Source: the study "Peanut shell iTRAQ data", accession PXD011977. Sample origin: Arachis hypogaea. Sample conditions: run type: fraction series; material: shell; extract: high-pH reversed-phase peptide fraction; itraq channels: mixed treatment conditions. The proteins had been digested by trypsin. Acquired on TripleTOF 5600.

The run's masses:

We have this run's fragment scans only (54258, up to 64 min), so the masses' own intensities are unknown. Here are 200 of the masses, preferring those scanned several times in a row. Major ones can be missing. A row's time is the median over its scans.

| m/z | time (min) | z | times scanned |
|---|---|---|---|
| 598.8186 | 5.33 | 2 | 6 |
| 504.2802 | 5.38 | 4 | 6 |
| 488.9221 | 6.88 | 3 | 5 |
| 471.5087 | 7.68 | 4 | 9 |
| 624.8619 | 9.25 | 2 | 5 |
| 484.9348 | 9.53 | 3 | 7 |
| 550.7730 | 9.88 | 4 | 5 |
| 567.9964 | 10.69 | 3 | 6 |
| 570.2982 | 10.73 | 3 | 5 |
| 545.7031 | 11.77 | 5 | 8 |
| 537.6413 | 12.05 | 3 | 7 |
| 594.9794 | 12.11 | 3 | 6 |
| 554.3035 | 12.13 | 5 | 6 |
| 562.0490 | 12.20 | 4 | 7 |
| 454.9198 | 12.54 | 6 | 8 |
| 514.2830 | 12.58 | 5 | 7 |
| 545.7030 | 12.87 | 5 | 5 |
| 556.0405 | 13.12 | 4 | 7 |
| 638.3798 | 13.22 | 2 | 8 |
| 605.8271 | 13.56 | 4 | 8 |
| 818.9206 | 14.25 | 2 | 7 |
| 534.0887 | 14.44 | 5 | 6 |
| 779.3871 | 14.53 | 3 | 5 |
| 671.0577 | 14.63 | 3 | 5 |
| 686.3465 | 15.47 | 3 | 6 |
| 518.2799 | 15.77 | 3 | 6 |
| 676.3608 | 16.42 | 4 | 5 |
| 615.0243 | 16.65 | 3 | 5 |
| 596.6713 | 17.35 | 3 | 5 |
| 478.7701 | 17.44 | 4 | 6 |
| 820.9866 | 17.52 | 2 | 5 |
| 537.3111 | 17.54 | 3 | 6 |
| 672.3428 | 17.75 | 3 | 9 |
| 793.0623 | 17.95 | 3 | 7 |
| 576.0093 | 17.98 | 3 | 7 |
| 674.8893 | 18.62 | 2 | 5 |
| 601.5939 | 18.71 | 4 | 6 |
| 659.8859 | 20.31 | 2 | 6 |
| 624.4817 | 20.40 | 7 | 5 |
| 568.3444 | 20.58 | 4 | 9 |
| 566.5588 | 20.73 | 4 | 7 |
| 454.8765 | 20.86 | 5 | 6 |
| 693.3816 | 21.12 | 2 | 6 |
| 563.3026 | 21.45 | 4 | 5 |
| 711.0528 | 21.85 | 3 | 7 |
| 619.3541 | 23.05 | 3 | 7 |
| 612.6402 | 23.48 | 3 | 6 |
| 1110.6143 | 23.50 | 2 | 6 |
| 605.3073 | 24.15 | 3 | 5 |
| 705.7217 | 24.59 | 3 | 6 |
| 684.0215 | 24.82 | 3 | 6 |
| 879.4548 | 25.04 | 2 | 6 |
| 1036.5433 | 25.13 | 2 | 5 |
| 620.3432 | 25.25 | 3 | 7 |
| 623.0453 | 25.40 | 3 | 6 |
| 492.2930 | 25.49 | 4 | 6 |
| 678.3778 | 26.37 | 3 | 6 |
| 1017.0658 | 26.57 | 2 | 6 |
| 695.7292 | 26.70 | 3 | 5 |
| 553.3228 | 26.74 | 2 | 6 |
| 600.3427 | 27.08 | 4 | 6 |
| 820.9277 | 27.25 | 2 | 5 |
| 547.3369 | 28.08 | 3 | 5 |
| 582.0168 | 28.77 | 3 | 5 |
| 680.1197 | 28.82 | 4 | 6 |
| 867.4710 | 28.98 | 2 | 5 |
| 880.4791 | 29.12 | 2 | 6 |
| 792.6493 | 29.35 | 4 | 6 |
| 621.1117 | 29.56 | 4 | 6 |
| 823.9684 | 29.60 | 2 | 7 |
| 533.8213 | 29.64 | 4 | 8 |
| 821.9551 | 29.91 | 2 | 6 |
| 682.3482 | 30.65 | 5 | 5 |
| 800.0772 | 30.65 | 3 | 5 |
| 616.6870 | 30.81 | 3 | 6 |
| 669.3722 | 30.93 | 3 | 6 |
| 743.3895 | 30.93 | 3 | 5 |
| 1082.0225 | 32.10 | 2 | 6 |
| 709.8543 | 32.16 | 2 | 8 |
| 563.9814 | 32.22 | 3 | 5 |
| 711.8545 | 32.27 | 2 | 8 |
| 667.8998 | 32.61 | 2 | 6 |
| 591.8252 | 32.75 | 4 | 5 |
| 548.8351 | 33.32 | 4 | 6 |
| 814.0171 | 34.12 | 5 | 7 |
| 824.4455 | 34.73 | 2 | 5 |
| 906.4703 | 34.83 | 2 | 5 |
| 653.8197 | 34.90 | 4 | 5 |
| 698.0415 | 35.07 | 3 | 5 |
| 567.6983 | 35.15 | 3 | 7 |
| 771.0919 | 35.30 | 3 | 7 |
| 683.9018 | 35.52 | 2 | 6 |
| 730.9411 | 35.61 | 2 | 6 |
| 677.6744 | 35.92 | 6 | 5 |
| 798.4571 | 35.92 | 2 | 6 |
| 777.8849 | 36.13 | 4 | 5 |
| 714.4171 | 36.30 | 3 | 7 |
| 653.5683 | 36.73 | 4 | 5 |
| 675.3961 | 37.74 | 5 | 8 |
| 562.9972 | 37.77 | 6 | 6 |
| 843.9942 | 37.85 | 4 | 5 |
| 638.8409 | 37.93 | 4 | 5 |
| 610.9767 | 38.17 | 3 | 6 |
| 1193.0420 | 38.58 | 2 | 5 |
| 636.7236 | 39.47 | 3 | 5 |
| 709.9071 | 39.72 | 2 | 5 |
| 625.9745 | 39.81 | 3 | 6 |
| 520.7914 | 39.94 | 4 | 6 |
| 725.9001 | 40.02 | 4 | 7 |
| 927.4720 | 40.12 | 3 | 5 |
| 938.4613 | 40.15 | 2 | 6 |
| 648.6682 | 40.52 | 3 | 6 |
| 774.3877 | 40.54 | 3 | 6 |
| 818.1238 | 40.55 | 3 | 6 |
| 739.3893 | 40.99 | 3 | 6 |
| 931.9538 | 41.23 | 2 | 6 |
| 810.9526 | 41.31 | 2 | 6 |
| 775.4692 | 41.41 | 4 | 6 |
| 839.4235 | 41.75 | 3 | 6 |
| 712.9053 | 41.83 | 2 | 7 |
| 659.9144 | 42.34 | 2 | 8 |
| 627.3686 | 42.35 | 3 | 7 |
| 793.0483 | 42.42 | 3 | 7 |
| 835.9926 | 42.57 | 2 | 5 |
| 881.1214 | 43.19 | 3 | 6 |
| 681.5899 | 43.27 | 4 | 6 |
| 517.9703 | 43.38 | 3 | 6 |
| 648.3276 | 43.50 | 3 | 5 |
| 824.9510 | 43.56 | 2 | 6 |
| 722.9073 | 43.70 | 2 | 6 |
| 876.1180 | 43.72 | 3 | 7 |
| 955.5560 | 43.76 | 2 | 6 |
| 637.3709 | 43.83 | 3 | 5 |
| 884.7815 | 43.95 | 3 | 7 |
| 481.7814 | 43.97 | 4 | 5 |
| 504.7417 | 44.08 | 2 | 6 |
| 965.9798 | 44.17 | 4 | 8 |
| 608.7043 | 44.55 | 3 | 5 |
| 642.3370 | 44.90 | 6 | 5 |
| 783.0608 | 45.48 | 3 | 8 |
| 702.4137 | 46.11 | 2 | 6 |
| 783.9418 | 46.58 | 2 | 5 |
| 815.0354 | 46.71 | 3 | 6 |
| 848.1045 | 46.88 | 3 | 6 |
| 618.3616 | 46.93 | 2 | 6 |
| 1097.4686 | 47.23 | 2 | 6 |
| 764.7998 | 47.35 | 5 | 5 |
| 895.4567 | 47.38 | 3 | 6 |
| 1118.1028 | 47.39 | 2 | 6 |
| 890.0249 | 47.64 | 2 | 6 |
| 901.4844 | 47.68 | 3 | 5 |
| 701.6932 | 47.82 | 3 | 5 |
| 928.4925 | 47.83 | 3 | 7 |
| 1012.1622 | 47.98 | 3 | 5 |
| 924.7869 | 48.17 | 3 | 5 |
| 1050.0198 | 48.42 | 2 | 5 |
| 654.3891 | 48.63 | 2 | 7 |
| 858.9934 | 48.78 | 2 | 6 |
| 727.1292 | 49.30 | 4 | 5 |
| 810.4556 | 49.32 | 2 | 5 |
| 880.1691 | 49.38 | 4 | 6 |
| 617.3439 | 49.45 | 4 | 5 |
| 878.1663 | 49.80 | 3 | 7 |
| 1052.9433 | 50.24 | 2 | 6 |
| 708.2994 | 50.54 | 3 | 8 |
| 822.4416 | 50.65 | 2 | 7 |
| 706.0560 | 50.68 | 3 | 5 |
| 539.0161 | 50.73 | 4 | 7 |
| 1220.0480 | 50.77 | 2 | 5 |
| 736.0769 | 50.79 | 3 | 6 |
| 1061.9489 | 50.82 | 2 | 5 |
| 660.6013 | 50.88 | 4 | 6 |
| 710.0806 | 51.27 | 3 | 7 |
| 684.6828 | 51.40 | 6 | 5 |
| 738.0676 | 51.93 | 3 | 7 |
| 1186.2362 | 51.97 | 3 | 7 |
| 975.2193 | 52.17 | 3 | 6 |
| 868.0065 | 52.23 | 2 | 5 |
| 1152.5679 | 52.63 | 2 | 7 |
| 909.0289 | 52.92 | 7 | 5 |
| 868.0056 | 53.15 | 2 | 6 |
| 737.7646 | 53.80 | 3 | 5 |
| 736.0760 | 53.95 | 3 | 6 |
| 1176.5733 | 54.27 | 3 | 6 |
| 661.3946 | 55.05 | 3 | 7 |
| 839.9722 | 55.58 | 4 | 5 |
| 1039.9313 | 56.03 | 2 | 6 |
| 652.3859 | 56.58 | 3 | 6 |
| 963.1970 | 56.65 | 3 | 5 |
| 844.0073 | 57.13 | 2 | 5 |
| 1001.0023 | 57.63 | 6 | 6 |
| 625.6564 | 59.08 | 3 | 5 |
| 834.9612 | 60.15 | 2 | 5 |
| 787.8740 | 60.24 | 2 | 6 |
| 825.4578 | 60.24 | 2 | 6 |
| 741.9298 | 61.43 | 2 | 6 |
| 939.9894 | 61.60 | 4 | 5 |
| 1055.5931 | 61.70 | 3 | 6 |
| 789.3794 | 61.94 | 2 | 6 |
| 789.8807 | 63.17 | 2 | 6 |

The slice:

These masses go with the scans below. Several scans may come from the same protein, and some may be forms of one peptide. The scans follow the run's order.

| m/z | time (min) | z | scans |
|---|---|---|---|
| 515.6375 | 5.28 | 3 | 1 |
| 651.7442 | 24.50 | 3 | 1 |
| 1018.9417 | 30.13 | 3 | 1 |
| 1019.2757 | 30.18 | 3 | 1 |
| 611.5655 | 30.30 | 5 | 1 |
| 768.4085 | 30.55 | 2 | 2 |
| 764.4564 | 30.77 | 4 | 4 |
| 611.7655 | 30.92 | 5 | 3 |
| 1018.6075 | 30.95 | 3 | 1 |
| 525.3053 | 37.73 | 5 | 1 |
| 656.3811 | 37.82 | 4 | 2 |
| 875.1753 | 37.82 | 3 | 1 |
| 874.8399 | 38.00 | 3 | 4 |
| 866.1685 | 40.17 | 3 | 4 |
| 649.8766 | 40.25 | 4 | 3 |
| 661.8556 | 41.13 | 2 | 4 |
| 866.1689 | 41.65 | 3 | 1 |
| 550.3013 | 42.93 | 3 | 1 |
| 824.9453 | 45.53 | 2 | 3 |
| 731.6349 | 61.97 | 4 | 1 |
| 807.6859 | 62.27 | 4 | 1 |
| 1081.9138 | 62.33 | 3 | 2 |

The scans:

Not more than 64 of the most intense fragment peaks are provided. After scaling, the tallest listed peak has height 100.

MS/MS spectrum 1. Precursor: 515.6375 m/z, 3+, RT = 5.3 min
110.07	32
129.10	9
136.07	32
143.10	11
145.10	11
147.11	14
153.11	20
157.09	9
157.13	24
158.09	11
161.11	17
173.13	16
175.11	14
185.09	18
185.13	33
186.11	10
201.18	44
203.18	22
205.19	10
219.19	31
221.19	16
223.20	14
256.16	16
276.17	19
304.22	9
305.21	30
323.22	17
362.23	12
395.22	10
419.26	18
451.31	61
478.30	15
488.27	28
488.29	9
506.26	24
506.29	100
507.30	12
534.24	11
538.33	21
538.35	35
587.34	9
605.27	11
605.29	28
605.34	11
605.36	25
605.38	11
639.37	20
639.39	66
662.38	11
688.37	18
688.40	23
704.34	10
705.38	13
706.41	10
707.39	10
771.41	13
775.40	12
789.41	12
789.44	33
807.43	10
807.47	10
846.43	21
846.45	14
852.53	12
Matched peaks: 451.31 = y1 +K[+304.2054], 538.35 = y2 +S, 639.39 = y3 +T, 362.23 = b1 +[+304.2054]-G, 419.26 = b2 +G, 506.29 = b3 +S, 605.36 = b4 +V, 706.41 = b5 +T, 807.47 = b6 +T, 488.27 = b3-H2O, 587.34 = b4-H2O, 688.40 = b5-H2O, 789.44 = b6-H2O, 478.30 = a3
Proposed peptide: [+304.2054]-GGSVTTVTSK[+304.2054] [99%]

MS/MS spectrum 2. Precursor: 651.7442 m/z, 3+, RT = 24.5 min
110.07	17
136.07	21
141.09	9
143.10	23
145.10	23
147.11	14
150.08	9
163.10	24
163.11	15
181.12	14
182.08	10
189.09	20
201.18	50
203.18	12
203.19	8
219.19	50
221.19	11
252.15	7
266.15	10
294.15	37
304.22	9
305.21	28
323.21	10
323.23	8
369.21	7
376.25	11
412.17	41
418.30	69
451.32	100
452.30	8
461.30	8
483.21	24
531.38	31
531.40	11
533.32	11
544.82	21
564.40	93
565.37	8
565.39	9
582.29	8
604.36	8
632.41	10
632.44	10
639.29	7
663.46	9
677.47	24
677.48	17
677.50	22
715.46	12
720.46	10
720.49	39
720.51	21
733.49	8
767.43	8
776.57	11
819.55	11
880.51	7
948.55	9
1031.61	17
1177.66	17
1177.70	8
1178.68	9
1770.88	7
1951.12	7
Matched peaks: 451.32 = y1 +K[+304.2054], 564.40 = y2 +I, 677.48 = y3 +I, 776.57 = y4 +V, 418.30 = b1 +[+304.2054]-I, 531.38 = b2 +L, 632.44 = b3 +T, 733.49 = b4 +T, 948.55 = b6 +SQ, 1177.66 = b9 +TGA, 715.46 = b4-H2O, 1031.61 = b7-H2O, 305.21 = whole tag
Proposed peptide: [+304.2054]-ILTTSQTGAVIIK[+304.2054] [99%]

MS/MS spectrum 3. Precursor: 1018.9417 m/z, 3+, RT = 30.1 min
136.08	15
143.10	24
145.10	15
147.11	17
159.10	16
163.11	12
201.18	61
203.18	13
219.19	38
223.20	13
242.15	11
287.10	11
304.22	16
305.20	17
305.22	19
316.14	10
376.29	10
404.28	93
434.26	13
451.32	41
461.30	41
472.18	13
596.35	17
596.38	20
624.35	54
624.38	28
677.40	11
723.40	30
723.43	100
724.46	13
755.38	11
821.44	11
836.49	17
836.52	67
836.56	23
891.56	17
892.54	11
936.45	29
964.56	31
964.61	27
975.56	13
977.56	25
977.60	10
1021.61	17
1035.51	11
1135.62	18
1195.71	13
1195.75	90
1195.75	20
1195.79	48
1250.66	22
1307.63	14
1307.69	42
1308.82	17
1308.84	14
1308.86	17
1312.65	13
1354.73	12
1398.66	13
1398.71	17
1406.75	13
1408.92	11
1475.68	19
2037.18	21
Matched peaks: 451.32 = y1 +K[+304.2054], 1195.75 = y5, 1308.84 = y6 +L, 404.28 = b1 +[+304.2054]-V, 461.30 = b2 +G, 624.38 = b3 +Y, 723.43 = b4 +V, 836.52 = b5 +I, 964.56 = b6 +Q, 1021.61 = b7 +G, 1135.62 = b8 +N, 1250.66 = b9 +N[+0.9840], 1307.69 = b10 +G, 1406.75 = b11 +V, 376.29 = a1, 596.38 = a3, 242.15 = int(AGI), 136.08 = imm Y
Proposed peptide: [+304.2054]-VGYVIQGNN[+0.9840]GVAGIVLPNTK[+304.2054]K[+304.2054] [95%]

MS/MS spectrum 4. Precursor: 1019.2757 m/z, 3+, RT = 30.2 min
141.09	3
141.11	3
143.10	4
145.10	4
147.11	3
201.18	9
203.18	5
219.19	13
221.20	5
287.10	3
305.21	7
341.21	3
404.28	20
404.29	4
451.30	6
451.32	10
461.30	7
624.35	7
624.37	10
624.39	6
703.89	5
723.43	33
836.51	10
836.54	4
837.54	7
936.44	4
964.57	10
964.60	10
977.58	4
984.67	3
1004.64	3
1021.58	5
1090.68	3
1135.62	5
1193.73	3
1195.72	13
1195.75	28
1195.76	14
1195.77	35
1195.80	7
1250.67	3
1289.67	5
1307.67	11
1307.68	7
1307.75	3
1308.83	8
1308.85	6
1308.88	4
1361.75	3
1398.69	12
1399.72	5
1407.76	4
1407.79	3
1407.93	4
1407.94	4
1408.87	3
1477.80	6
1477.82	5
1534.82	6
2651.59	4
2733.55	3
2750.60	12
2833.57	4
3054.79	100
Matched peaks: 451.32 = y1 +K[+304.2054], 984.67 = y3 +TK[+304.2054], 1195.76 = y5 +PN, 1308.85 = y6 +L, 1407.93 = y7 +V, 404.28 = b1 +[+304.2054]-V, 461.30 = b2 +G, 624.37 = b3 +Y, 723.43 = b4 +V, 836.51 = b5 +I, 964.57 = b6 +Q, 1021.58 = b7 +G, 1135.62 = b8 +N, 1250.67 = b9 +N[+0.9840], 1307.68 = b10 +G, 1477.80 = b12 +VA, 1534.82 = b13 +G, 1289.67 = b10-H2O, 3054.79 = precursor, 287.10 = int(GNN[+0.9840])
Proposed peptide: [+304.2054]-VGYVIQGNN[+0.9840]GVAGIVLPNTK[+304.2054]K[+304.2054] at M+1 [85%] or [+304.2054]-VGYVIQGN[+0.9840]NGVAGIVLPNTK[+304.2054]K[+304.2054] at M+1 [5%]

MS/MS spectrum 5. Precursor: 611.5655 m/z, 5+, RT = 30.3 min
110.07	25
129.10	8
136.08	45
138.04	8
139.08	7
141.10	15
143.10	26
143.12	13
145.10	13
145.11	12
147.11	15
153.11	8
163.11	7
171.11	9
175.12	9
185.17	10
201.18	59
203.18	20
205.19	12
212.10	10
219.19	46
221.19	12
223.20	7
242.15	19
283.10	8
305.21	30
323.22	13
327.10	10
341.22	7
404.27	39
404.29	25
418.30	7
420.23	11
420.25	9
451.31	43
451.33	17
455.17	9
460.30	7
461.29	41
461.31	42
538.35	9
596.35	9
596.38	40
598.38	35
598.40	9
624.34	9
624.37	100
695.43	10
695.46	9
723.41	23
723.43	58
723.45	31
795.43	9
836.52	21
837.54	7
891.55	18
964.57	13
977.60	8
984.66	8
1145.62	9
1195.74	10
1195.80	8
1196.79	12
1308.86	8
Relative to scan 3, this peptide measures about 1.01 Da lighter. Shared peaks include scan 3's b2, b3, b4, b5, b6, y1, y5 and y6.
Matched peaks: 451.31 = y1 +K[+304.2054], 984.66 = y3 +TK[+304.2054], 1195.74 = y5 +PN, 598.38 = y5++, 1308.86 = y6 +L, 404.27 = b1 +[+304.2054]-V, 461.29 = b2 +G, 624.37 = b3 +Y, 723.43 = b4 +V, 836.52 = b5 +I, 964.57 = b6 +Q, 695.46 = y7-H2O++, 596.38 = a3, 695.43 = a4, 136.08 = imm Y, 305.21 = whole tag
Proposed peptide: [+304.2054]-VGYVIQGNNGVAGIVLPNTK[+304.2054]K[+304.2054] [99%]

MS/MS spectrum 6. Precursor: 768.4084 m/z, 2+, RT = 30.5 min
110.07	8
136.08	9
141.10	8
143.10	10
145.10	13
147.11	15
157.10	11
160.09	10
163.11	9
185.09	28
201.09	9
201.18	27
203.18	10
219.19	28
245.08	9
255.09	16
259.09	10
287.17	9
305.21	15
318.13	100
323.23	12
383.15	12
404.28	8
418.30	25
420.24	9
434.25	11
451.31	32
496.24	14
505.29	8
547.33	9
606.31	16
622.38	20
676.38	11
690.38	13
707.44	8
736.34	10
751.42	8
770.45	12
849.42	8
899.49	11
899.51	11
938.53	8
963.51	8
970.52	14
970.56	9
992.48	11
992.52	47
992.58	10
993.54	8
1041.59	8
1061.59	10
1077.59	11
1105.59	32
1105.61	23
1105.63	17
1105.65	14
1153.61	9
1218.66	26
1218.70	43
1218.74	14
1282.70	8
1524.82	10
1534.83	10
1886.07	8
Matched peaks: 318.13 = y3 +PSD, 418.30 = b1 +[+304.2054]-I, 547.33 = b2 +E, 676.38 = b3 +E, 992.52 = b6 +TTN, 1105.61 = b7 +L, 1218.70 = b8 +I
Proposed peptide: [+304.2054]-IEETTNLIPSD [98%]

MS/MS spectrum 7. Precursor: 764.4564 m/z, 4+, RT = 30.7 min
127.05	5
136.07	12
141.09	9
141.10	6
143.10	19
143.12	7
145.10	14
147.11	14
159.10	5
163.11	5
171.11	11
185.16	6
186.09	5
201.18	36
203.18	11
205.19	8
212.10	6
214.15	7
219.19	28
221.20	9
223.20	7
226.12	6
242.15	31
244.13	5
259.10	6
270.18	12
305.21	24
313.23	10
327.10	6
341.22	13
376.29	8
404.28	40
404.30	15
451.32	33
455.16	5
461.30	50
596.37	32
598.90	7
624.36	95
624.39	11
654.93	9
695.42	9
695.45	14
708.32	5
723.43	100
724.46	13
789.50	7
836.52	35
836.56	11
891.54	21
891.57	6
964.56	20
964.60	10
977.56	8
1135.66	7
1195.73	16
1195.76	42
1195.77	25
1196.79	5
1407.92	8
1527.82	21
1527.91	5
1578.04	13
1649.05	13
Same neutral mass as scan 3, in a different charge state. Recurring here: scan 3's b1, b2, b3, b4, b5, b6, y1 and y5.
Matched peaks: 451.32 = y1 +K[+304.2054], 1195.76 = y5, 654.93 = y6++ +L, 1407.92 = y7 +V, 1578.04 = y9 +GI, 789.50 = y9++, 1649.05 = y10 +A, 404.28 = b1 +[+304.2054]-V, 461.30 = b2 +G, 624.36 = b3 +Y, 723.43 = b4 +V, 836.52 = b5 +I, 964.56 = b6 +Q, 1135.66 = b8 +GN, 695.45 = y7-H2O++, 376.29 = a1, 596.37 = a3, 1527.91 = precursor++, 171.11 = int(VA), 186.09 = int(QG), 214.15 = int(IQ-CO), 242.15 = int(IQ), 270.18 = int(GIV), 341.22 = int(VIQ), 136.07 = imm Y, 305.21 = whole tag
Proposed peptide: [+304.2054]-VGYVIQGNN[+0.9840]GVAGIVLPNTK[+304.2054]K[+304.2054] [75%] or [+304.2054]-VGYVIQGN[+0.9840]NGVAGIVLPNTK[+304.2054]K[+304.2054] [10%] or [+304.2054]-VGYVIQGNNGVAGIVLPNTK[+304.2054]K[+304.2054] at M+1 [5%]
The 1 Da shift has two readings: isotope or deamidation.

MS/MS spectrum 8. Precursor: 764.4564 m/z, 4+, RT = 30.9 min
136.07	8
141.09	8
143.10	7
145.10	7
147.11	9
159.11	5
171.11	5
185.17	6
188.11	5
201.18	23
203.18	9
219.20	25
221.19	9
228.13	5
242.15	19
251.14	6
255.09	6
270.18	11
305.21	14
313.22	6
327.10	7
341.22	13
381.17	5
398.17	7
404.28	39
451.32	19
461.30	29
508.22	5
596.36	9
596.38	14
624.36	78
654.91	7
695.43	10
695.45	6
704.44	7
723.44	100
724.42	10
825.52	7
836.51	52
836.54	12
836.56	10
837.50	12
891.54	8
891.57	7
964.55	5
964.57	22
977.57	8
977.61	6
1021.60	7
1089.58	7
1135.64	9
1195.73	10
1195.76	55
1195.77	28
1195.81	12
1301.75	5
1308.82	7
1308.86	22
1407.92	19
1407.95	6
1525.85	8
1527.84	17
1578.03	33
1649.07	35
The same neutral mass as scan 3, at another charge. Recurring here: that scan's b4, b5, b6, b7, b8, y1, y5 and y6.
Matched peaks: 451.32 = y1 +K[+304.2054], 1195.76 = y5, 1308.86 = y6 +L, 1407.92 = y7 +V, 1578.03 = y9 +GI, 1649.07 = y10 +A, 404.28 = b1 +[+304.2054]-V, 461.30 = b2 +G, 624.36 = b3 +Y, 723.44 = b4 +V, 836.51 = b5 +I, 964.57 = b6 +Q, 1021.60 = b7 +G, 1135.64 = b8 +N, 695.45 = y7-H2O++, 596.38 = a3, 171.11 = int(VA), 228.13 = int(GVA), 242.15 = int(IQ), 270.18 = int(GIV), 341.22 = int(VIQ), 136.07 = imm Y, 305.21 = whole tag
Proposed peptide: [+304.2054]-VGYVIQGNN[+0.9840]GVAGIVLPNTK[+304.2054]K[+304.2054] [75%] or [+304.2054]-VGYVIQGNNGVAGIVLPNTK[+304.2054]K[+304.2054] at M+1 [10%]
The 1 Da shift has two readings: isotope or deamidation.

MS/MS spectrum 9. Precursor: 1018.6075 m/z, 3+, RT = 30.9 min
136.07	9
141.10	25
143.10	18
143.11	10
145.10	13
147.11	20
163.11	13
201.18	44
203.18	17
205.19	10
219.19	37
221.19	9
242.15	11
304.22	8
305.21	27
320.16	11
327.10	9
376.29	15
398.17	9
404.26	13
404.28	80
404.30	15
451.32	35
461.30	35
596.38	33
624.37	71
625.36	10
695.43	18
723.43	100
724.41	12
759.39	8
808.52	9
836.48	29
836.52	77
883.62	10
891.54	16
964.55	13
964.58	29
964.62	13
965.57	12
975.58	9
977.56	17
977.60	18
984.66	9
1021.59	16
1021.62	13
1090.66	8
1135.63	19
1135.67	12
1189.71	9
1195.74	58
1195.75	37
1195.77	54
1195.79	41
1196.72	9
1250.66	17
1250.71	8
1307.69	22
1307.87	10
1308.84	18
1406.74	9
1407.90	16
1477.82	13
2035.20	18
The same neutral mass as scan 5, in a different charge state. The peaks in common include scan 5's b2, b3, b4, b5, b6, y1, y3 and y6.
Matched peaks: 451.32 = y1 +K[+304.2054], 883.62 = y2 +K[+304.2054], 984.66 = y3 +T, 1195.77 = y5 +PN, 1308.84 = y6 +L, 1407.90 = y7 +V, 404.28 = b1 +[+304.2054]-V, 461.30 = b2 +G, 624.37 = b3 +Y, 723.43 = b4 +V, 836.52 = b5 +I, 964.58 = b6 +Q, 1021.59 = b7 +G, 1135.63 = b8 +N, 376.29 = a1, 596.38 = a3, 808.52 = a5, 242.15 = int(IQ), 136.07 = imm Y
Proposed peptide: [+304.2054]-VGYVIQGNNGVAGIVLPNTK[+304.2054]K[+304.2054] [99%]

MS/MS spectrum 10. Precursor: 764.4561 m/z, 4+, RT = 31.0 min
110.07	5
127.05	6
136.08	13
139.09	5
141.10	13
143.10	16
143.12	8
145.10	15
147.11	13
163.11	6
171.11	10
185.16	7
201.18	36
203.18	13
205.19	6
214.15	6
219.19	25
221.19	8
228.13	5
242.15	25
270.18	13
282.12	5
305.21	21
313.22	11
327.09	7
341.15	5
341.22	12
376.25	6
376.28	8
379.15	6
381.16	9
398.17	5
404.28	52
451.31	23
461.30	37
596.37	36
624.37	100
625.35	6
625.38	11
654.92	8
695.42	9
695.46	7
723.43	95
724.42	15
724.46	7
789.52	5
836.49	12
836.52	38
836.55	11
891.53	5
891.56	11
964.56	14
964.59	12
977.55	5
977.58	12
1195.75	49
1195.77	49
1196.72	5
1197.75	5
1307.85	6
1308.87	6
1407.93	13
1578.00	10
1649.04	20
Same neutral mass as scan 3, in a different charge state. Shared peaks include that scan's b1, b2, b3, b4, b5, y1 and y5.
Matched peaks: 451.31 = y1 +K[+304.2054], 1195.75 = y5, 654.92 = y6++ +L, 1407.93 = y7 +V, 1578.00 = y9 +GI, 789.52 = y9++, 1649.04 = y10 +A, 404.28 = b1 +[+304.2054]-V, 461.30 = b2 +G, 624.37 = b3 +Y, 723.43 = b4 +V, 836.52 = b5 +I, 964.59 = b6 +Q, 695.46 = y7-H2O++, 376.28 = a1, 596.37 = a3, 143.12 = int(VA-CO), 171.11 = int(VA), 228.13 = int(GVA), 242.15 = int(IQ), 270.18 = int(GIV), 136.08 = imm Y, 305.21 = whole tag
Proposed peptide: [+304.2054]-VGYVIQGNN[+0.9840]GVAGIVLPNTK[+304.2054]K[+304.2054] [65%] or [+304.2054]-VGYVIQGNNGVAGIVLPNTK[+304.2054]K[+304.2054] at M+1 [15%] or [+304.2054]-VGYVIQGN[+0.9840]NGVAGIVLPNTK[+304.2054]K[+304.2054] [10%]
The 1 Da shift has two readings: isotope or deamidation.

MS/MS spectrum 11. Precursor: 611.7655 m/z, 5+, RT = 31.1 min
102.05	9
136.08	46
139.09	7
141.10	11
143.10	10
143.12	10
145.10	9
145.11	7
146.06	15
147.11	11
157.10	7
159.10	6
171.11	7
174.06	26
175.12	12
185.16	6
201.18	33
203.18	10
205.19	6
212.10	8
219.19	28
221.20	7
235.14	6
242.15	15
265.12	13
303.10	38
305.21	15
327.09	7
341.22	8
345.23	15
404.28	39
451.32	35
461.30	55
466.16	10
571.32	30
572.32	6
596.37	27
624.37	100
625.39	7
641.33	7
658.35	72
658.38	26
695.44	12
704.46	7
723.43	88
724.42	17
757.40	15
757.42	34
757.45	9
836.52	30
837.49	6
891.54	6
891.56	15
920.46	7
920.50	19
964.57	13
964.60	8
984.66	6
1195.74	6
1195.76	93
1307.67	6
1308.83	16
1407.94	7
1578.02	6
Same neutral mass as scan 3, in a different charge state. The peaks in common include that scan's b3, b4, b5, b6, b10, y1, y5 and y6.
Matched peaks: 451.32 = y1 +K[+304.2054], 984.66 = y3 +TK[+304.2054], 1195.76 = y5 +PN, 1308.83 = y6 +L, 704.46 = y7++ +V, 1578.02 = y9 +GI, 404.28 = b1 +[+304.2054]-V, 461.30 = b2 +G, 624.37 = b3 +Y, 723.43 = b4 +V, 836.52 = b5 +I, 964.57 = b6 +Q, 1307.67 = b10, 596.37 = a3, 695.44 = a4, 143.12 = int(VA-CO), 157.10 = int(GV), 171.11 = int(VA), 212.10 = int(PN), 242.15 = int(IQ), 341.22 = int(VIQ), 136.08 = imm Y, 305.21 = whole tag
Proposed peptide: [+304.2054]-VGYVIQGNN[+0.9840]GVAGIVLPNTK[+304.2054]K[+304.2054] [75%] or [+304.2054]-VGYVIQGN[+0.9840]NGVAGIVLPNTK[+304.2054]K[+304.2054] [10%]

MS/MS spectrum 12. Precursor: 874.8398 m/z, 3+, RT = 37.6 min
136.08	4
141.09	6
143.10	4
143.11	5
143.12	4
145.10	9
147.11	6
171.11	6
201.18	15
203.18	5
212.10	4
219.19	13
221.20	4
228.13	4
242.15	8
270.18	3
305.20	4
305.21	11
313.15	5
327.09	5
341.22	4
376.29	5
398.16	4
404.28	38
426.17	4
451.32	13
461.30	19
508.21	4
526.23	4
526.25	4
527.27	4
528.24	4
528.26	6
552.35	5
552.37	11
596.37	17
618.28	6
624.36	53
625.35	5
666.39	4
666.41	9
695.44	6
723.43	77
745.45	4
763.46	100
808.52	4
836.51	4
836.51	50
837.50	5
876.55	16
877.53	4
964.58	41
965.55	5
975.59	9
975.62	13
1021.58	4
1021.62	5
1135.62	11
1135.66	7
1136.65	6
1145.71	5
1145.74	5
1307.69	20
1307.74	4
Compared with scan 3, the neutral mass is about 432.31 Da lighter. Recurring here: scan 3's b1, b2, b3, b4, b5, b7, b10 and y1. Shifted by that mass: scan 3's y5 to 763.46 (y4 here), y6 to 876.55 (y5 here).
Matched peaks: 451.32 = y1 +K[+304.2054], 552.37 = y2 +T, 666.41 = y3 +N, 763.46 = y4 +P, 876.55 = y5 +L, 975.62 = y6 +V, 1145.71 = y8 +GI, 404.28 = b1 +[+304.2054]-V, 461.30 = b2 +G, 624.36 = b3 +Y, 723.43 = b4 +V, 836.51 = b5 +I, 964.58 = b6 +Q, 1021.62 = b7 +G, 1135.66 = b8 +N, 1307.69 = b10 +N[+0.9840]G, 745.45 = y4-H2O, 376.29 = a1, 596.37 = a3, 695.44 = a4, 808.52 = a5, 143.12 = int(VA-CO), 171.11 = int(VA), 212.10 = int(PN), 228.13 = int(GVA), 242.15 = int(IQ), 270.18 = int(GIV), 313.15 = int(PNT), 136.08 = imm Y, 305.21 = whole tag
Proposed peptide: [+304.2054]-VGYVIQGNN[+0.9840]GVAGIVLPNTK[+304.2054] [80%] or [+304.2054]-VGYVIQGN[+0.9840]NGVAGIVLPNTK[+304.2054] [10%]
The fragments leave the site open.

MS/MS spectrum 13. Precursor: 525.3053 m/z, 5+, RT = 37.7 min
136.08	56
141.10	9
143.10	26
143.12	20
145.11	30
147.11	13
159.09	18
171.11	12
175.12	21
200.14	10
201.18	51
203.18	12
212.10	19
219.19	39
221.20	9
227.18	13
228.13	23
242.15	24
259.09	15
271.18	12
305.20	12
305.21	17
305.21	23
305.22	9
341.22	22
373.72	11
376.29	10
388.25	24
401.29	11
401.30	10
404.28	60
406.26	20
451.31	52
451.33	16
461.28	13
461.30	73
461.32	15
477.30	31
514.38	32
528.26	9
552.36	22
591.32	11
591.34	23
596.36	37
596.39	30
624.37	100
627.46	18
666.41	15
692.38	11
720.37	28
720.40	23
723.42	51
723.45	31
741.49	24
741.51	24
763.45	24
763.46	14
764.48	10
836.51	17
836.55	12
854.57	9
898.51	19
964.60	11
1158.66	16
Relative to scan 3, the neutral mass is about 432.31 Da lighter. The peaks in common include that scan's b1, b2, b3, b4, b5 and y1. Moved by the same mass: scan 3's y5 to 763.46 (y4 here).
Matched peaks: 451.31 = y1 +K[+304.2054], 552.36 = y2 +T, 666.41 = y3 +N, 763.46 = y4 +P, 404.28 = b1 +[+304.2054]-V, 461.30 = b2 +G, 624.37 = b3 +Y, 723.45 = b4 +V, 836.51 = b5 +I, 964.60 = b6 +Q, 373.72 = y4-NH3++, 376.29 = a1, 596.36 = a3, 228.13 = int(GVA), 242.15 = int(AGI), 136.08 = imm Y, 305.21 = whole tag
Proposed peptide: [+304.2054]-VGYVIQGNN[+0.9840]GVAGIVLPNTK[+304.2054] [70%] or [+304.2054]-VGYVIQGN[+0.9840]NGVAGIVLPNTK[+304.2054] [15%]

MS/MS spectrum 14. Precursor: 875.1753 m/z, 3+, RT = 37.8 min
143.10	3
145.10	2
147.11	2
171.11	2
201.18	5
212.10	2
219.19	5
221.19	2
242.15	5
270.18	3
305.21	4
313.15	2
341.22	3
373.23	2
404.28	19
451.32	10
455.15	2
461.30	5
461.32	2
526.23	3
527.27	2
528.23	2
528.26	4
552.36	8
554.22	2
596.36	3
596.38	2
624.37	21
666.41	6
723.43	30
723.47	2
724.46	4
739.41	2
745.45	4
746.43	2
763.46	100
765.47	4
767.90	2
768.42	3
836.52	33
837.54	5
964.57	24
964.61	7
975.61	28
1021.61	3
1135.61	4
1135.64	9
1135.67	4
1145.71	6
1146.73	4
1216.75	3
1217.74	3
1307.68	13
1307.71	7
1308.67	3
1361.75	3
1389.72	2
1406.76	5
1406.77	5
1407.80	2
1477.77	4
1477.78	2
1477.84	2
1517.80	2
Matched peaks: 451.32 = y1 +K[+304.2054], 552.36 = y2 +T, 666.41 = y3 +N, 763.46 = y4 +P, 975.61 = y6 +VL, 1145.71 = y8 +GI, 1216.75 = y9 +A, 404.28 = b1 +[+304.2054]-V, 461.30 = b2 +G, 624.37 = b3 +Y, 723.43 = b4 +V, 836.52 = b5 +I, 964.57 = b6 +Q, 1135.64 = b8 +GN, 1307.68 = b10 +N[+0.9840]G, 1406.76 = b11 +V, 1477.78 = b12 +A, 745.45 = y4-H2O, 746.43 = y4-NH3, 373.23 = y4-H2O++, 1389.72 = b11-NH3, 1517.80 = b13-NH3, 171.11 = int(VA), 212.10 = int(PN), 242.15 = int(IQ), 270.18 = int(GIV), 341.22 = int(VIQ), 305.21 = whole tag
Proposed peptide: [+304.2054]-VGYVIQGNN[+0.9840]GVAGIVLPNTK[+304.2054] at M+1 [90%]

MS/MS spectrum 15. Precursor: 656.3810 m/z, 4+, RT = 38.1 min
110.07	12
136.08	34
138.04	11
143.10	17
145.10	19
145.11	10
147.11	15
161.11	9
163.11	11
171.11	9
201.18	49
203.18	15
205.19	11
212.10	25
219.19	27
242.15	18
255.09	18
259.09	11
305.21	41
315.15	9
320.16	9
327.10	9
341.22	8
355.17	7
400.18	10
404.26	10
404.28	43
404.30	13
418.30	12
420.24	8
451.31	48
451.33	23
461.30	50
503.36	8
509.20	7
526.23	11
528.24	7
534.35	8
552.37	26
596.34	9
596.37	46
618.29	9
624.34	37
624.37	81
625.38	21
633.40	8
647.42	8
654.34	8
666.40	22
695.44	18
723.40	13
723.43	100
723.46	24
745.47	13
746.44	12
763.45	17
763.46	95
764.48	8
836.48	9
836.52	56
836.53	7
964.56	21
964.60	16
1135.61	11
Relative to scan 3, this peptide measures about 432.31 Da lighter. Shared peaks include that scan's b1, b2, b3, b4, b5 and b6. Moved by the same mass: scan 3's y5 to 763.46 (y4 here).
Matched peaks: 552.37 = y2 +TK[+304.2054], 666.40 = y3 +N, 763.46 = y4 +P, 404.28 = b1 +[+304.2054]-V, 461.30 = b2 +G, 624.37 = b3 +Y, 723.43 = b4 +V, 836.52 = b5 +I, 964.56 = b6 +Q, 534.35 = y2-H2O, 745.47 = y4-H2O, 746.44 = y4-NH3, 596.37 = a3, 695.44 = a4, 171.11 = int(VA), 212.10 = int(PN), 320.16 = int(GYV), 136.08 = imm Y
Proposed peptide: [+304.2054]-VGYVIQGNN[+0.9840]GVAGIVLPNTK[+304.2054] [75%] or [+304.2054]-VGYVIQGN[+0.9840]NGVAGIVLPNTK[+304.2054] [15%]

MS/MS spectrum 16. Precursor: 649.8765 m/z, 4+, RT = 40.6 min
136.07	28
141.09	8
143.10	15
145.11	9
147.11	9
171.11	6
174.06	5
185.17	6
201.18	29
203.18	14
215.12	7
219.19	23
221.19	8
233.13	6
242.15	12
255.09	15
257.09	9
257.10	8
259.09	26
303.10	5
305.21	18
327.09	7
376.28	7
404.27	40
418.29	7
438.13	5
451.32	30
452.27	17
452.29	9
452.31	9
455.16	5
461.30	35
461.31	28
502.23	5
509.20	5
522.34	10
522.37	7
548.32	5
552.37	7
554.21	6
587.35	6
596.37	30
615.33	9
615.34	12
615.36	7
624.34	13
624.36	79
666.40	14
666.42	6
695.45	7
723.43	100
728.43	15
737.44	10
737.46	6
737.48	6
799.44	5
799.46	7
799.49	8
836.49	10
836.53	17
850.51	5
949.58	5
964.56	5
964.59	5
Matched peaks: 451.32 = y1 +K[+304.2054], 552.37 = y2 +T, 666.40 = y3 +N, 737.44 = y4 +A, 850.51 = y5 +L, 949.58 = y6 +V, 404.27 = b1 +[+304.2054]-V, 461.30 = b2 +G, 624.36 = b3 +Y, 723.43 = b4 +V, 836.53 = b5 +I, 964.56 = b6 +Q, 587.35 = y9-NH3++, 376.28 = a1, 596.37 = a3, 171.11 = int(VA), 242.15 = int(IQ), 136.07 = imm Y, 305.21 = whole tag
Proposed peptide: [+304.2054]-VGYVIQGNN[+0.9840]GVAGIVLANTK[+304.2054] [75%] or [+304.2054]-VGYVIQGN[+0.9840]NGVAGIVLANTK[+304.2054] [10%]

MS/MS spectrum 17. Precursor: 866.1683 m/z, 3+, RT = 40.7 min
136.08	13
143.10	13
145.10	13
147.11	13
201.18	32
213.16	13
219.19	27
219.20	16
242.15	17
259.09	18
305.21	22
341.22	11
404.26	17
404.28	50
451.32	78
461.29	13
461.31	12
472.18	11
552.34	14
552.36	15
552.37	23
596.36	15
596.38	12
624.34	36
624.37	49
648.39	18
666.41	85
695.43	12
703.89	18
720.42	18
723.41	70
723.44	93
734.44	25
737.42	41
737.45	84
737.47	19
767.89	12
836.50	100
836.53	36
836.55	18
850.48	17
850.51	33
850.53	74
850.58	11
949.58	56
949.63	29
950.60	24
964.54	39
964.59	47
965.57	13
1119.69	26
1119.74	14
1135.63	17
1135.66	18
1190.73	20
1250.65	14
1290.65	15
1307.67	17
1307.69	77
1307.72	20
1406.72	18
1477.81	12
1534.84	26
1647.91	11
Matched peaks: 451.32 = y1 +K[+304.2054], 552.36 = y2 +T, 666.41 = y3 +N, 737.45 = y4 +A, 850.53 = y5 +L, 949.58 = y6 +V, 1119.69 = y8 +GI, 1190.73 = y9 +A, 404.28 = b1 +[+304.2054]-V, 461.31 = b2 +G, 624.37 = b3 +Y, 723.44 = b4 +V, 836.50 = b5 +I, 964.59 = b6 +Q, 1135.66 = b8 +GN, 1250.65 = b9 +N[+0.9840], 1307.69 = b10 +G, 1477.81 = b12 +VA, 1534.84 = b13 +G, 1647.91 = b14 +I, 648.39 = y3-H2O, 720.42 = y4-NH3, 1290.65 = b10-NH3, 596.36 = a3, 695.43 = a4, 213.16 = int(VI), 242.15 = int(IQ), 136.08 = imm Y, 305.21 = whole tag
Proposed peptide: [+304.2054]-VGYVIQGNN[+0.9840]GVAGIVLANTK[+304.2054] [95%]

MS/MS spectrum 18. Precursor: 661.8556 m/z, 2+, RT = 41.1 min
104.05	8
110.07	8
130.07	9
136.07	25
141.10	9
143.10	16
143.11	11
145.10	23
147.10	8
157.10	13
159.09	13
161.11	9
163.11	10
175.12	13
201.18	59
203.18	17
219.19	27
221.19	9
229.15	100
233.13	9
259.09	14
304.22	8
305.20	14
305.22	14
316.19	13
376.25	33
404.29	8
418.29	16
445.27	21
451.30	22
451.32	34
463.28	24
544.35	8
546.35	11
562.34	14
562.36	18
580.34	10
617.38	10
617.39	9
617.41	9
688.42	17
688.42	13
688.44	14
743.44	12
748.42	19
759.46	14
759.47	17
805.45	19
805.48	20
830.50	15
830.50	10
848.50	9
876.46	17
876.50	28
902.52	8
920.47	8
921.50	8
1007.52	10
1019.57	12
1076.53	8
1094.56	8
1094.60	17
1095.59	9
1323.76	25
Matched peaks: 229.15 = y2 +PI, 316.19 = y3 +S, 376.25 = b1 +[+304.2054]-A, 463.28 = b2 +S, 562.34 = b3 +V, 748.42 = b4 +W, 805.45 = b5 +G, 876.50 = b6 +A, 1007.52 = b7 +M, 1094.56 = b8 +S, 445.27 = b2-H2O, 544.35 = b3-H2O, 1076.53 = b8-H2O, 104.05 = imm M, 159.09 = imm W
Proposed peptide: [+304.2054]-ASVWGAMSPI [99%]

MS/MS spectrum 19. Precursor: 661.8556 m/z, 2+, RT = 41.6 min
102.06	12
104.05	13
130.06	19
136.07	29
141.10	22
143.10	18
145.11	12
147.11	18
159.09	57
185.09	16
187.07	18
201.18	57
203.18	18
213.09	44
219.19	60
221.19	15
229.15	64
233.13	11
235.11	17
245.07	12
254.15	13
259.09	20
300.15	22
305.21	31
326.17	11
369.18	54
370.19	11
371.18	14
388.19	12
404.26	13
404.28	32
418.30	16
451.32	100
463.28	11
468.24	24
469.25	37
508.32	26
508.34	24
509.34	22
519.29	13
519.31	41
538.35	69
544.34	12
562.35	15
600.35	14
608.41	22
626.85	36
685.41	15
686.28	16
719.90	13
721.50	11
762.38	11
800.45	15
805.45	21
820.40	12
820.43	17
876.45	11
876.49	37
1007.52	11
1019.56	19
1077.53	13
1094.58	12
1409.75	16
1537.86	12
Same precursor as scan 18 and at about the same time. Shared peaks include scan 18's b2, b3, b5, b6, b7 and y2.
Matched peaks: 229.15 = y2 +PI, 463.28 = b2 +[+304.2054]-AS, 562.35 = b3 +V, 805.45 = b5 +WG, 876.49 = b6 +A, 1007.52 = b7 +M, 544.34 = b3-H2O, 104.05 = imm M, 159.09 = imm W, 305.21 = whole tag
Proposed peptide: [+304.2054]-ASVWGAMSPI [80%]

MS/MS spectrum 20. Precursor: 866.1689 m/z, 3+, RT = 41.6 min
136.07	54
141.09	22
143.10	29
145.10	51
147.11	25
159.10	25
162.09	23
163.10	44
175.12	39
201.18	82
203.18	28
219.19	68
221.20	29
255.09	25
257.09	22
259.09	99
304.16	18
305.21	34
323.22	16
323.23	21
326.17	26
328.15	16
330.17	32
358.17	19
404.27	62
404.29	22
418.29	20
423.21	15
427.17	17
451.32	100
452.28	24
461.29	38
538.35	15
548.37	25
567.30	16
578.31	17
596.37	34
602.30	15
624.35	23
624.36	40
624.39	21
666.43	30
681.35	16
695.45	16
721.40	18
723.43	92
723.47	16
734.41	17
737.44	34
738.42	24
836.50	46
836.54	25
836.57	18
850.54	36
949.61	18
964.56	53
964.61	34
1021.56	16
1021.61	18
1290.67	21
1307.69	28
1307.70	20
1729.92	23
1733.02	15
The same precursor as scan 17. Recurring here: that scan's b3, b4, b5, b10, y1, y4 and y5.
Matched peaks: 451.32 = y1 +K[+304.2054], 737.44 = y4 +ANT, 850.54 = y5 +L, 949.61 = y6 +V, 624.36 = b3 +[+304.2054]-VGY, 723.43 = b4 +V, 836.50 = b5 +I, 964.56 = b6 +Q, 1021.61 = b7 +G, 1307.69 = b10 +NN[+0.9840]G, 1290.67 = b10-NH3, 1729.92 = b15-NH3, 596.37 = a3, 136.07 = imm Y
Proposed peptide: [+304.2054]-VGYVIQGNN[+0.9840]GVAGIVLANTK[+304.2054] [80%] or [+304.2054]-VGYVIQGN[+0.9840]NGVAGIVLANTK[+304.2054] [10%]

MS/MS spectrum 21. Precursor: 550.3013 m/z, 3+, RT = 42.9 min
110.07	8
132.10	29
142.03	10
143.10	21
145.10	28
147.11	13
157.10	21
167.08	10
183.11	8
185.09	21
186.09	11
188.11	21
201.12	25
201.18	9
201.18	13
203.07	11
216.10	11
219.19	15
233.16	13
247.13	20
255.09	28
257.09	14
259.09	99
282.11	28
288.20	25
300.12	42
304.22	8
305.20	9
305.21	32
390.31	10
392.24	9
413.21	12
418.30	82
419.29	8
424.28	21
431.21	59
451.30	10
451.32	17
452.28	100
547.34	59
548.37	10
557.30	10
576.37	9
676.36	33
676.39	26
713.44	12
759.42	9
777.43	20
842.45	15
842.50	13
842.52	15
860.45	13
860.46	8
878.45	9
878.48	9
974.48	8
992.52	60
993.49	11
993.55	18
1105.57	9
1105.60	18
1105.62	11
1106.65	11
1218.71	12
Against scan 6, this peptide measures about 113.08 Da heavier. Shared peaks include that scan's b1, b2, b3, b6, b7 and b8. Shifted by that mass: scan 6's y3 to 431.21 (y4 here).
Matched peaks: 132.10 = y1 +I, 247.13 = y2 +D, 431.21 = y4 +PS, 418.30 = b1 +[+304.2054]-I, 547.34 = b2 +E, 676.39 = b3 +E, 777.43 = b4 +T, 878.48 = b5 +T, 992.52 = b6 +N, 1105.60 = b7 +L, 1218.71 = b8 +I, 413.21 = y4-H2O, 759.42 = b4-H2O, 860.46 = b5-H2O, 390.31 = a1, 282.11 = int(PSD-H2O), 300.12 = int(PSD), 305.21 = whole tag
Proposed peptide: [+304.2054]-IEETTNLIPSDI [99%]

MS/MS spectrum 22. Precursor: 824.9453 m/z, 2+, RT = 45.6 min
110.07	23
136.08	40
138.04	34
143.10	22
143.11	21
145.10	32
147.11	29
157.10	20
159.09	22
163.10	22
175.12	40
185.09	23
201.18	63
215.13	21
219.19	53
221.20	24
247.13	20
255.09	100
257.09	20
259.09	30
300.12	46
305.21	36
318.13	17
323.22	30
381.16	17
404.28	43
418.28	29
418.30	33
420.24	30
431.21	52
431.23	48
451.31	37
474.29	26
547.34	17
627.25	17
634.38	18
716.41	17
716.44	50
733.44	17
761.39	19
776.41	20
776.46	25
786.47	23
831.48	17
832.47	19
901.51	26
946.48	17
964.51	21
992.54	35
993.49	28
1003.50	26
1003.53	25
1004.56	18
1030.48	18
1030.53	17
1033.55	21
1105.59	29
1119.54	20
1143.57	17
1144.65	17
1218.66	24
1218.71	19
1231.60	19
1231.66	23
The same neutral mass as scan 21, at another charge, but 3 min later. Shared peaks include that scan's b1, b2, b6, b7, y2 and y4.
Matched peaks: 247.13 = y2 +DI, 431.21 = y4 +PS, 1231.60 = y11, 418.30 = b1 +[+304.2054]-I, 547.34 = b2 +E, 992.54 = b6, 1105.59 = b7 +L, 1218.66 = b8 +I, 305.21 = whole tag
Proposed peptide: [+304.2054]-IEETTNLIPSDI [90%]

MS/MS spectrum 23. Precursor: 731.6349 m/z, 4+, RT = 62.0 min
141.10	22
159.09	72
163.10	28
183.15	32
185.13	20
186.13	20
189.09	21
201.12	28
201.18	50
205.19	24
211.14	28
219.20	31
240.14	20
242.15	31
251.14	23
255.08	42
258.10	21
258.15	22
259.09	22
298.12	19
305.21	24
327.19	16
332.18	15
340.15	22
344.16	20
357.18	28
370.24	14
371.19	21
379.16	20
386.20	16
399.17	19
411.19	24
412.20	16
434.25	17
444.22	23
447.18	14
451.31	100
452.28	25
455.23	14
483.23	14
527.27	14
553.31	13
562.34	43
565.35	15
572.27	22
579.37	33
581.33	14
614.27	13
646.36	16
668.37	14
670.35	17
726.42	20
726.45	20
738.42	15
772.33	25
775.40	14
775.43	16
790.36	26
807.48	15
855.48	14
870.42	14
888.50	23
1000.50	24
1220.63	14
Matched peaks: 451.31 = y1 +K[+304.2054], 579.37 = y2 +Q, 726.45 = y3 +F, 855.48 = y4 +E, 258.15 = b3 +ASV, 444.22 = b4 +W, 572.27 = b6 +GA, 790.36 = b8 +MS, 1000.50 = b10 +PI, 562.34 = y2-NH3, 483.23 = b5-H2O, 772.33 = b8-H2O, 371.19 = int(IQE), 581.33 = int(PIIQE), 159.09 = imm W
Proposed peptide: ASVWGAMSPIIQEVALNVDSEFQK[+304.2054] [90%]

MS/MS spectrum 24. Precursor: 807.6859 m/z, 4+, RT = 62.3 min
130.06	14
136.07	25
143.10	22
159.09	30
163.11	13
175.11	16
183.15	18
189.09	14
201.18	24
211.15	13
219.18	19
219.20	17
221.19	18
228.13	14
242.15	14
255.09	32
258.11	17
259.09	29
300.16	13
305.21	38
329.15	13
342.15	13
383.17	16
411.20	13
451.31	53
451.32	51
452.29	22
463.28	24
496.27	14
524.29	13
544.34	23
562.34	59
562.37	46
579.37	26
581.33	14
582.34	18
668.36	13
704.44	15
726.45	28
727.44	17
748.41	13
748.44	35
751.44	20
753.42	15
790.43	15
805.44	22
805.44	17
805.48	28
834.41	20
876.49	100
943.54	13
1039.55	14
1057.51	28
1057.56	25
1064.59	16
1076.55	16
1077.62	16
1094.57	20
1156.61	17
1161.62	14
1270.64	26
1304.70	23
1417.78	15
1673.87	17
Compared with scan 23, the neutral mass is about 304.20 Da heavier. The peaks in common include that scan's y1, y2 and y3. Moved by the same mass: scan 23's b3 to 562.34, b6 to 876.49, b8 to 1094.57, b10 to 1304.70.
Matched peaks: 451.32 = y1 +K[+304.2054], 579.37 = y2 +Q, 726.45 = y3 +F, 1057.56 = y6 +DSE, 1156.61 = y7 +V, 1270.64 = y8 +N, 463.28 = b2 +[+304.2054]-AS, 562.34 = b3 +V, 748.44 = b4 +W, 805.44 = b5 +G, 876.49 = b6 +A, 1094.57 = b8 +MS, 1304.70 = b10 +PI, 1417.78 = b11 +I, 1039.55 = y6-H2O, 544.34 = b3-H2O, 1076.55 = b8-H2O, 300.16 = int(EVA), 329.15 = int(NVD), 452.29 = int(PIIQ), 581.33 = int(PIIQE), 159.09 = imm W, 305.21 = whole tag
Proposed peptide: [+304.2054]-ASVWGAMSPIIQEVALNVDSEFQK[+304.2054] [99%]

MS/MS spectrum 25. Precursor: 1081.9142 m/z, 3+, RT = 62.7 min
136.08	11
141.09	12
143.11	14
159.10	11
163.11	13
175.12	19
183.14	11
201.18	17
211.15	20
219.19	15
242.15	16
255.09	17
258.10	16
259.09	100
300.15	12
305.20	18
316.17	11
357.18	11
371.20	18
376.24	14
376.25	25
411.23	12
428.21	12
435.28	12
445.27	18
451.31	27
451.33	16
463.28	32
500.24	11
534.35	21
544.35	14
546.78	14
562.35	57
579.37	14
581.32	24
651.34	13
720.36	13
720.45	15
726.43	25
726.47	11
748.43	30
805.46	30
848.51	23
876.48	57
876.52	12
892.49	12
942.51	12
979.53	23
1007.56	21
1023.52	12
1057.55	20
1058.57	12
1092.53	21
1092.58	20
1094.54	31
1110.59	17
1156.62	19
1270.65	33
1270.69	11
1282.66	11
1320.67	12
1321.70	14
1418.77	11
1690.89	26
Against scan 24, the neutral mass is about 16.01 Da heavier. Shared peaks include that scan's b3, b4, b5, b6, y2, y6, y7 and y8.
Matched peaks: 451.31 = y1 +K[+304.2054], 579.37 = y2 +Q, 726.43 = y3 +F, 942.51 = y5 +SE, 1057.55 = y6 +D, 1156.62 = y7 +V, 1270.65 = y8 +N, 376.25 = b1 +[+304.2054]-A, 463.28 = b2 +S, 562.35 = b3 +V, 748.43 = b4 +W, 805.46 = b5 +G, 876.48 = b6 +A, 1023.52 = b7 +M[+15.9949], 1320.67 = b10 +SPI, 1690.89 = b13 +IQE, 1058.57 = y16-H2O++, 445.27 = b2-H2O, 1092.53 = b8-H2O, 435.28 = a2, 534.35 = a3, 211.15 = int(PI), 242.15 = int(IQ), 300.15 = int(EVA), 357.18 = int(QEV), 428.21 = int(QEVA)
Proposed peptide: [+304.2054]-ASVWGAM[+15.9949]SPIIQEVALNVDSEFQK[+304.2054] [99%]

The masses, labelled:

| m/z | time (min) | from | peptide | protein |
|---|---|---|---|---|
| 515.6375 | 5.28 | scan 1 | [+304.2054]-GGSVTTVTSK[+304.2054] | Cupin type-1 domain-containing protein (A0A444ZU18) |
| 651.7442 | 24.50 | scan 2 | [+304.2054]-ILTTSQTGAVIIK[+304.2054] | Cupin type-1 domain-containing protein (A0A444ZU18) |
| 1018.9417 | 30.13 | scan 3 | [+304.2054]-VGYVIQGNN[+0.9840]GVAGIVLPNTK[+304.2054]K[+304.2054] | a variant or close relative of Cupin type-1 domain-containing protein (A0A444ZU18) |
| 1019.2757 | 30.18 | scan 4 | [+304.2054]-VGYVIQGNN[+0.9840]GVAGIVLPNTK[+304.2054]K[+304.2054] at M+1 | a variant or close relative of Cupin type-1 domain-containing protein (A0A444ZU18) |
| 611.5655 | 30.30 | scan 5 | [+304.2054]-VGYVIQGNNGVAGIVLPNTK[+304.2054]K[+304.2054] | a variant or close relative of Cupin type-1 domain-containing protein (A0A444ZU18) |
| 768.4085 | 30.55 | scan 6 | [+304.2054]-IEETTNLIPSD | Cupin type-1 domain-containing protein (A0A444ZU18) |
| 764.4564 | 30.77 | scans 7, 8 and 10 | [+304.2054]-VGYVIQGNN[+0.9840]GVAGIVLPNTK[+304.2054]K[+304.2054] (uncertain) | a variant or close relative of Cupin type-1 domain-containing protein (A0A444ZU18) |
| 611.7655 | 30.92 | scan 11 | [+304.2054]-VGYVIQGNN[+0.9840]GVAGIVLPNTK[+304.2054]K[+304.2054] (uncertain) | a variant or close relative of Cupin type-1 domain-containing protein (A0A444ZU18) |
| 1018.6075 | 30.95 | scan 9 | [+304.2054]-VGYVIQGNNGVAGIVLPNTK[+304.2054]K[+304.2054] | a variant or close relative of Cupin type-1 domain-containing protein (A0A444ZU18) |
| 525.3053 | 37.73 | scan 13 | [+304.2054]-VGYVIQGNN[+0.9840]GVAGIVLPNTK[+304.2054] (uncertain) | a variant or close relative of Cupin type-1 domain-containing protein (A0A444ZU18) |
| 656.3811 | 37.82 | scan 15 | [+304.2054]-VGYVIQGNN[+0.9840]GVAGIVLPNTK[+304.2054] (uncertain) | a variant or close relative of Cupin type-1 domain-containing protein (A0A444ZU18) |
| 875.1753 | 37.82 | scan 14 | [+304.2054]-VGYVIQGNN[+0.9840]GVAGIVLPNTK[+304.2054] at M+1 | a variant or close relative of Cupin type-1 domain-containing protein (A0A444ZU18) |
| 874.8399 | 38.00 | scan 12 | [+304.2054]-VGYVIQGNN[+0.9840]GVAGIVLPNTK[+304.2054] (site uncertain) | a variant or close relative of Cupin type-1 domain-containing protein (A0A444ZU18) |
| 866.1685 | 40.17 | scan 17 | [+304.2054]-VGYVIQGNN[+0.9840]GVAGIVLANTK[+304.2054] | Cupin type-1 domain-containing protein (A0A444ZU18) |
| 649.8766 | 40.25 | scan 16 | [+304.2054]-VGYVIQGNN[+0.9840]GVAGIVLANTK[+304.2054] (uncertain) | Cupin type-1 domain-containing protein (A0A444ZU18) |
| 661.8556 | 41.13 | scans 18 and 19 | [+304.2054]-ASVWGAMSPI | Cupin type-1 domain-containing protein (A0A444ZU18) |
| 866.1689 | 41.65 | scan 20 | [+304.2054]-VGYVIQGNN[+0.9840]GVAGIVLANTK[+304.2054] (uncertain) | Cupin type-1 domain-containing protein (A0A444ZU18) |
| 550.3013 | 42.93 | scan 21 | [+304.2054]-IEETTNLIPSDI | Cupin type-1 domain-containing protein (A0A444ZU18) |
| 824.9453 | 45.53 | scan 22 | [+304.2054]-IEETTNLIPSDI | Cupin type-1 domain-containing protein (A0A444ZU18) |
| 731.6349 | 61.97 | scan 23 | ASVWGAMSPIIQEVALNVDSEFQK[+304.2054] | Cupin type-1 domain-containing protein (A0A444ZU18) |
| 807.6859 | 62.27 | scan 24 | [+304.2054]-ASVWGAMSPIIQEVALNVDSEFQK[+304.2054] | Cupin type-1 domain-containing protein (A0A444ZU18) |
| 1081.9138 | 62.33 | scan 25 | [+304.2054]-ASVWGAM[+15.9949]SPIIQEVALNVDSEFQK[+304.2054] | Cupin type-1 domain-containing protein (A0A444ZU18) |

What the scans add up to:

- Scans 1, 2, 3, 4, 5, 6, 7, 8, 9, 10, 11, 12, 13, 14, 15, 16, 17, 18, 20, 21, 22, 23, 24 and 25: 9 peptides of Cupin type-1 domain-containing protein (Ahy_B03g062349, A0A444ZU18) or of its close relatives. Scan 19 may belong here too.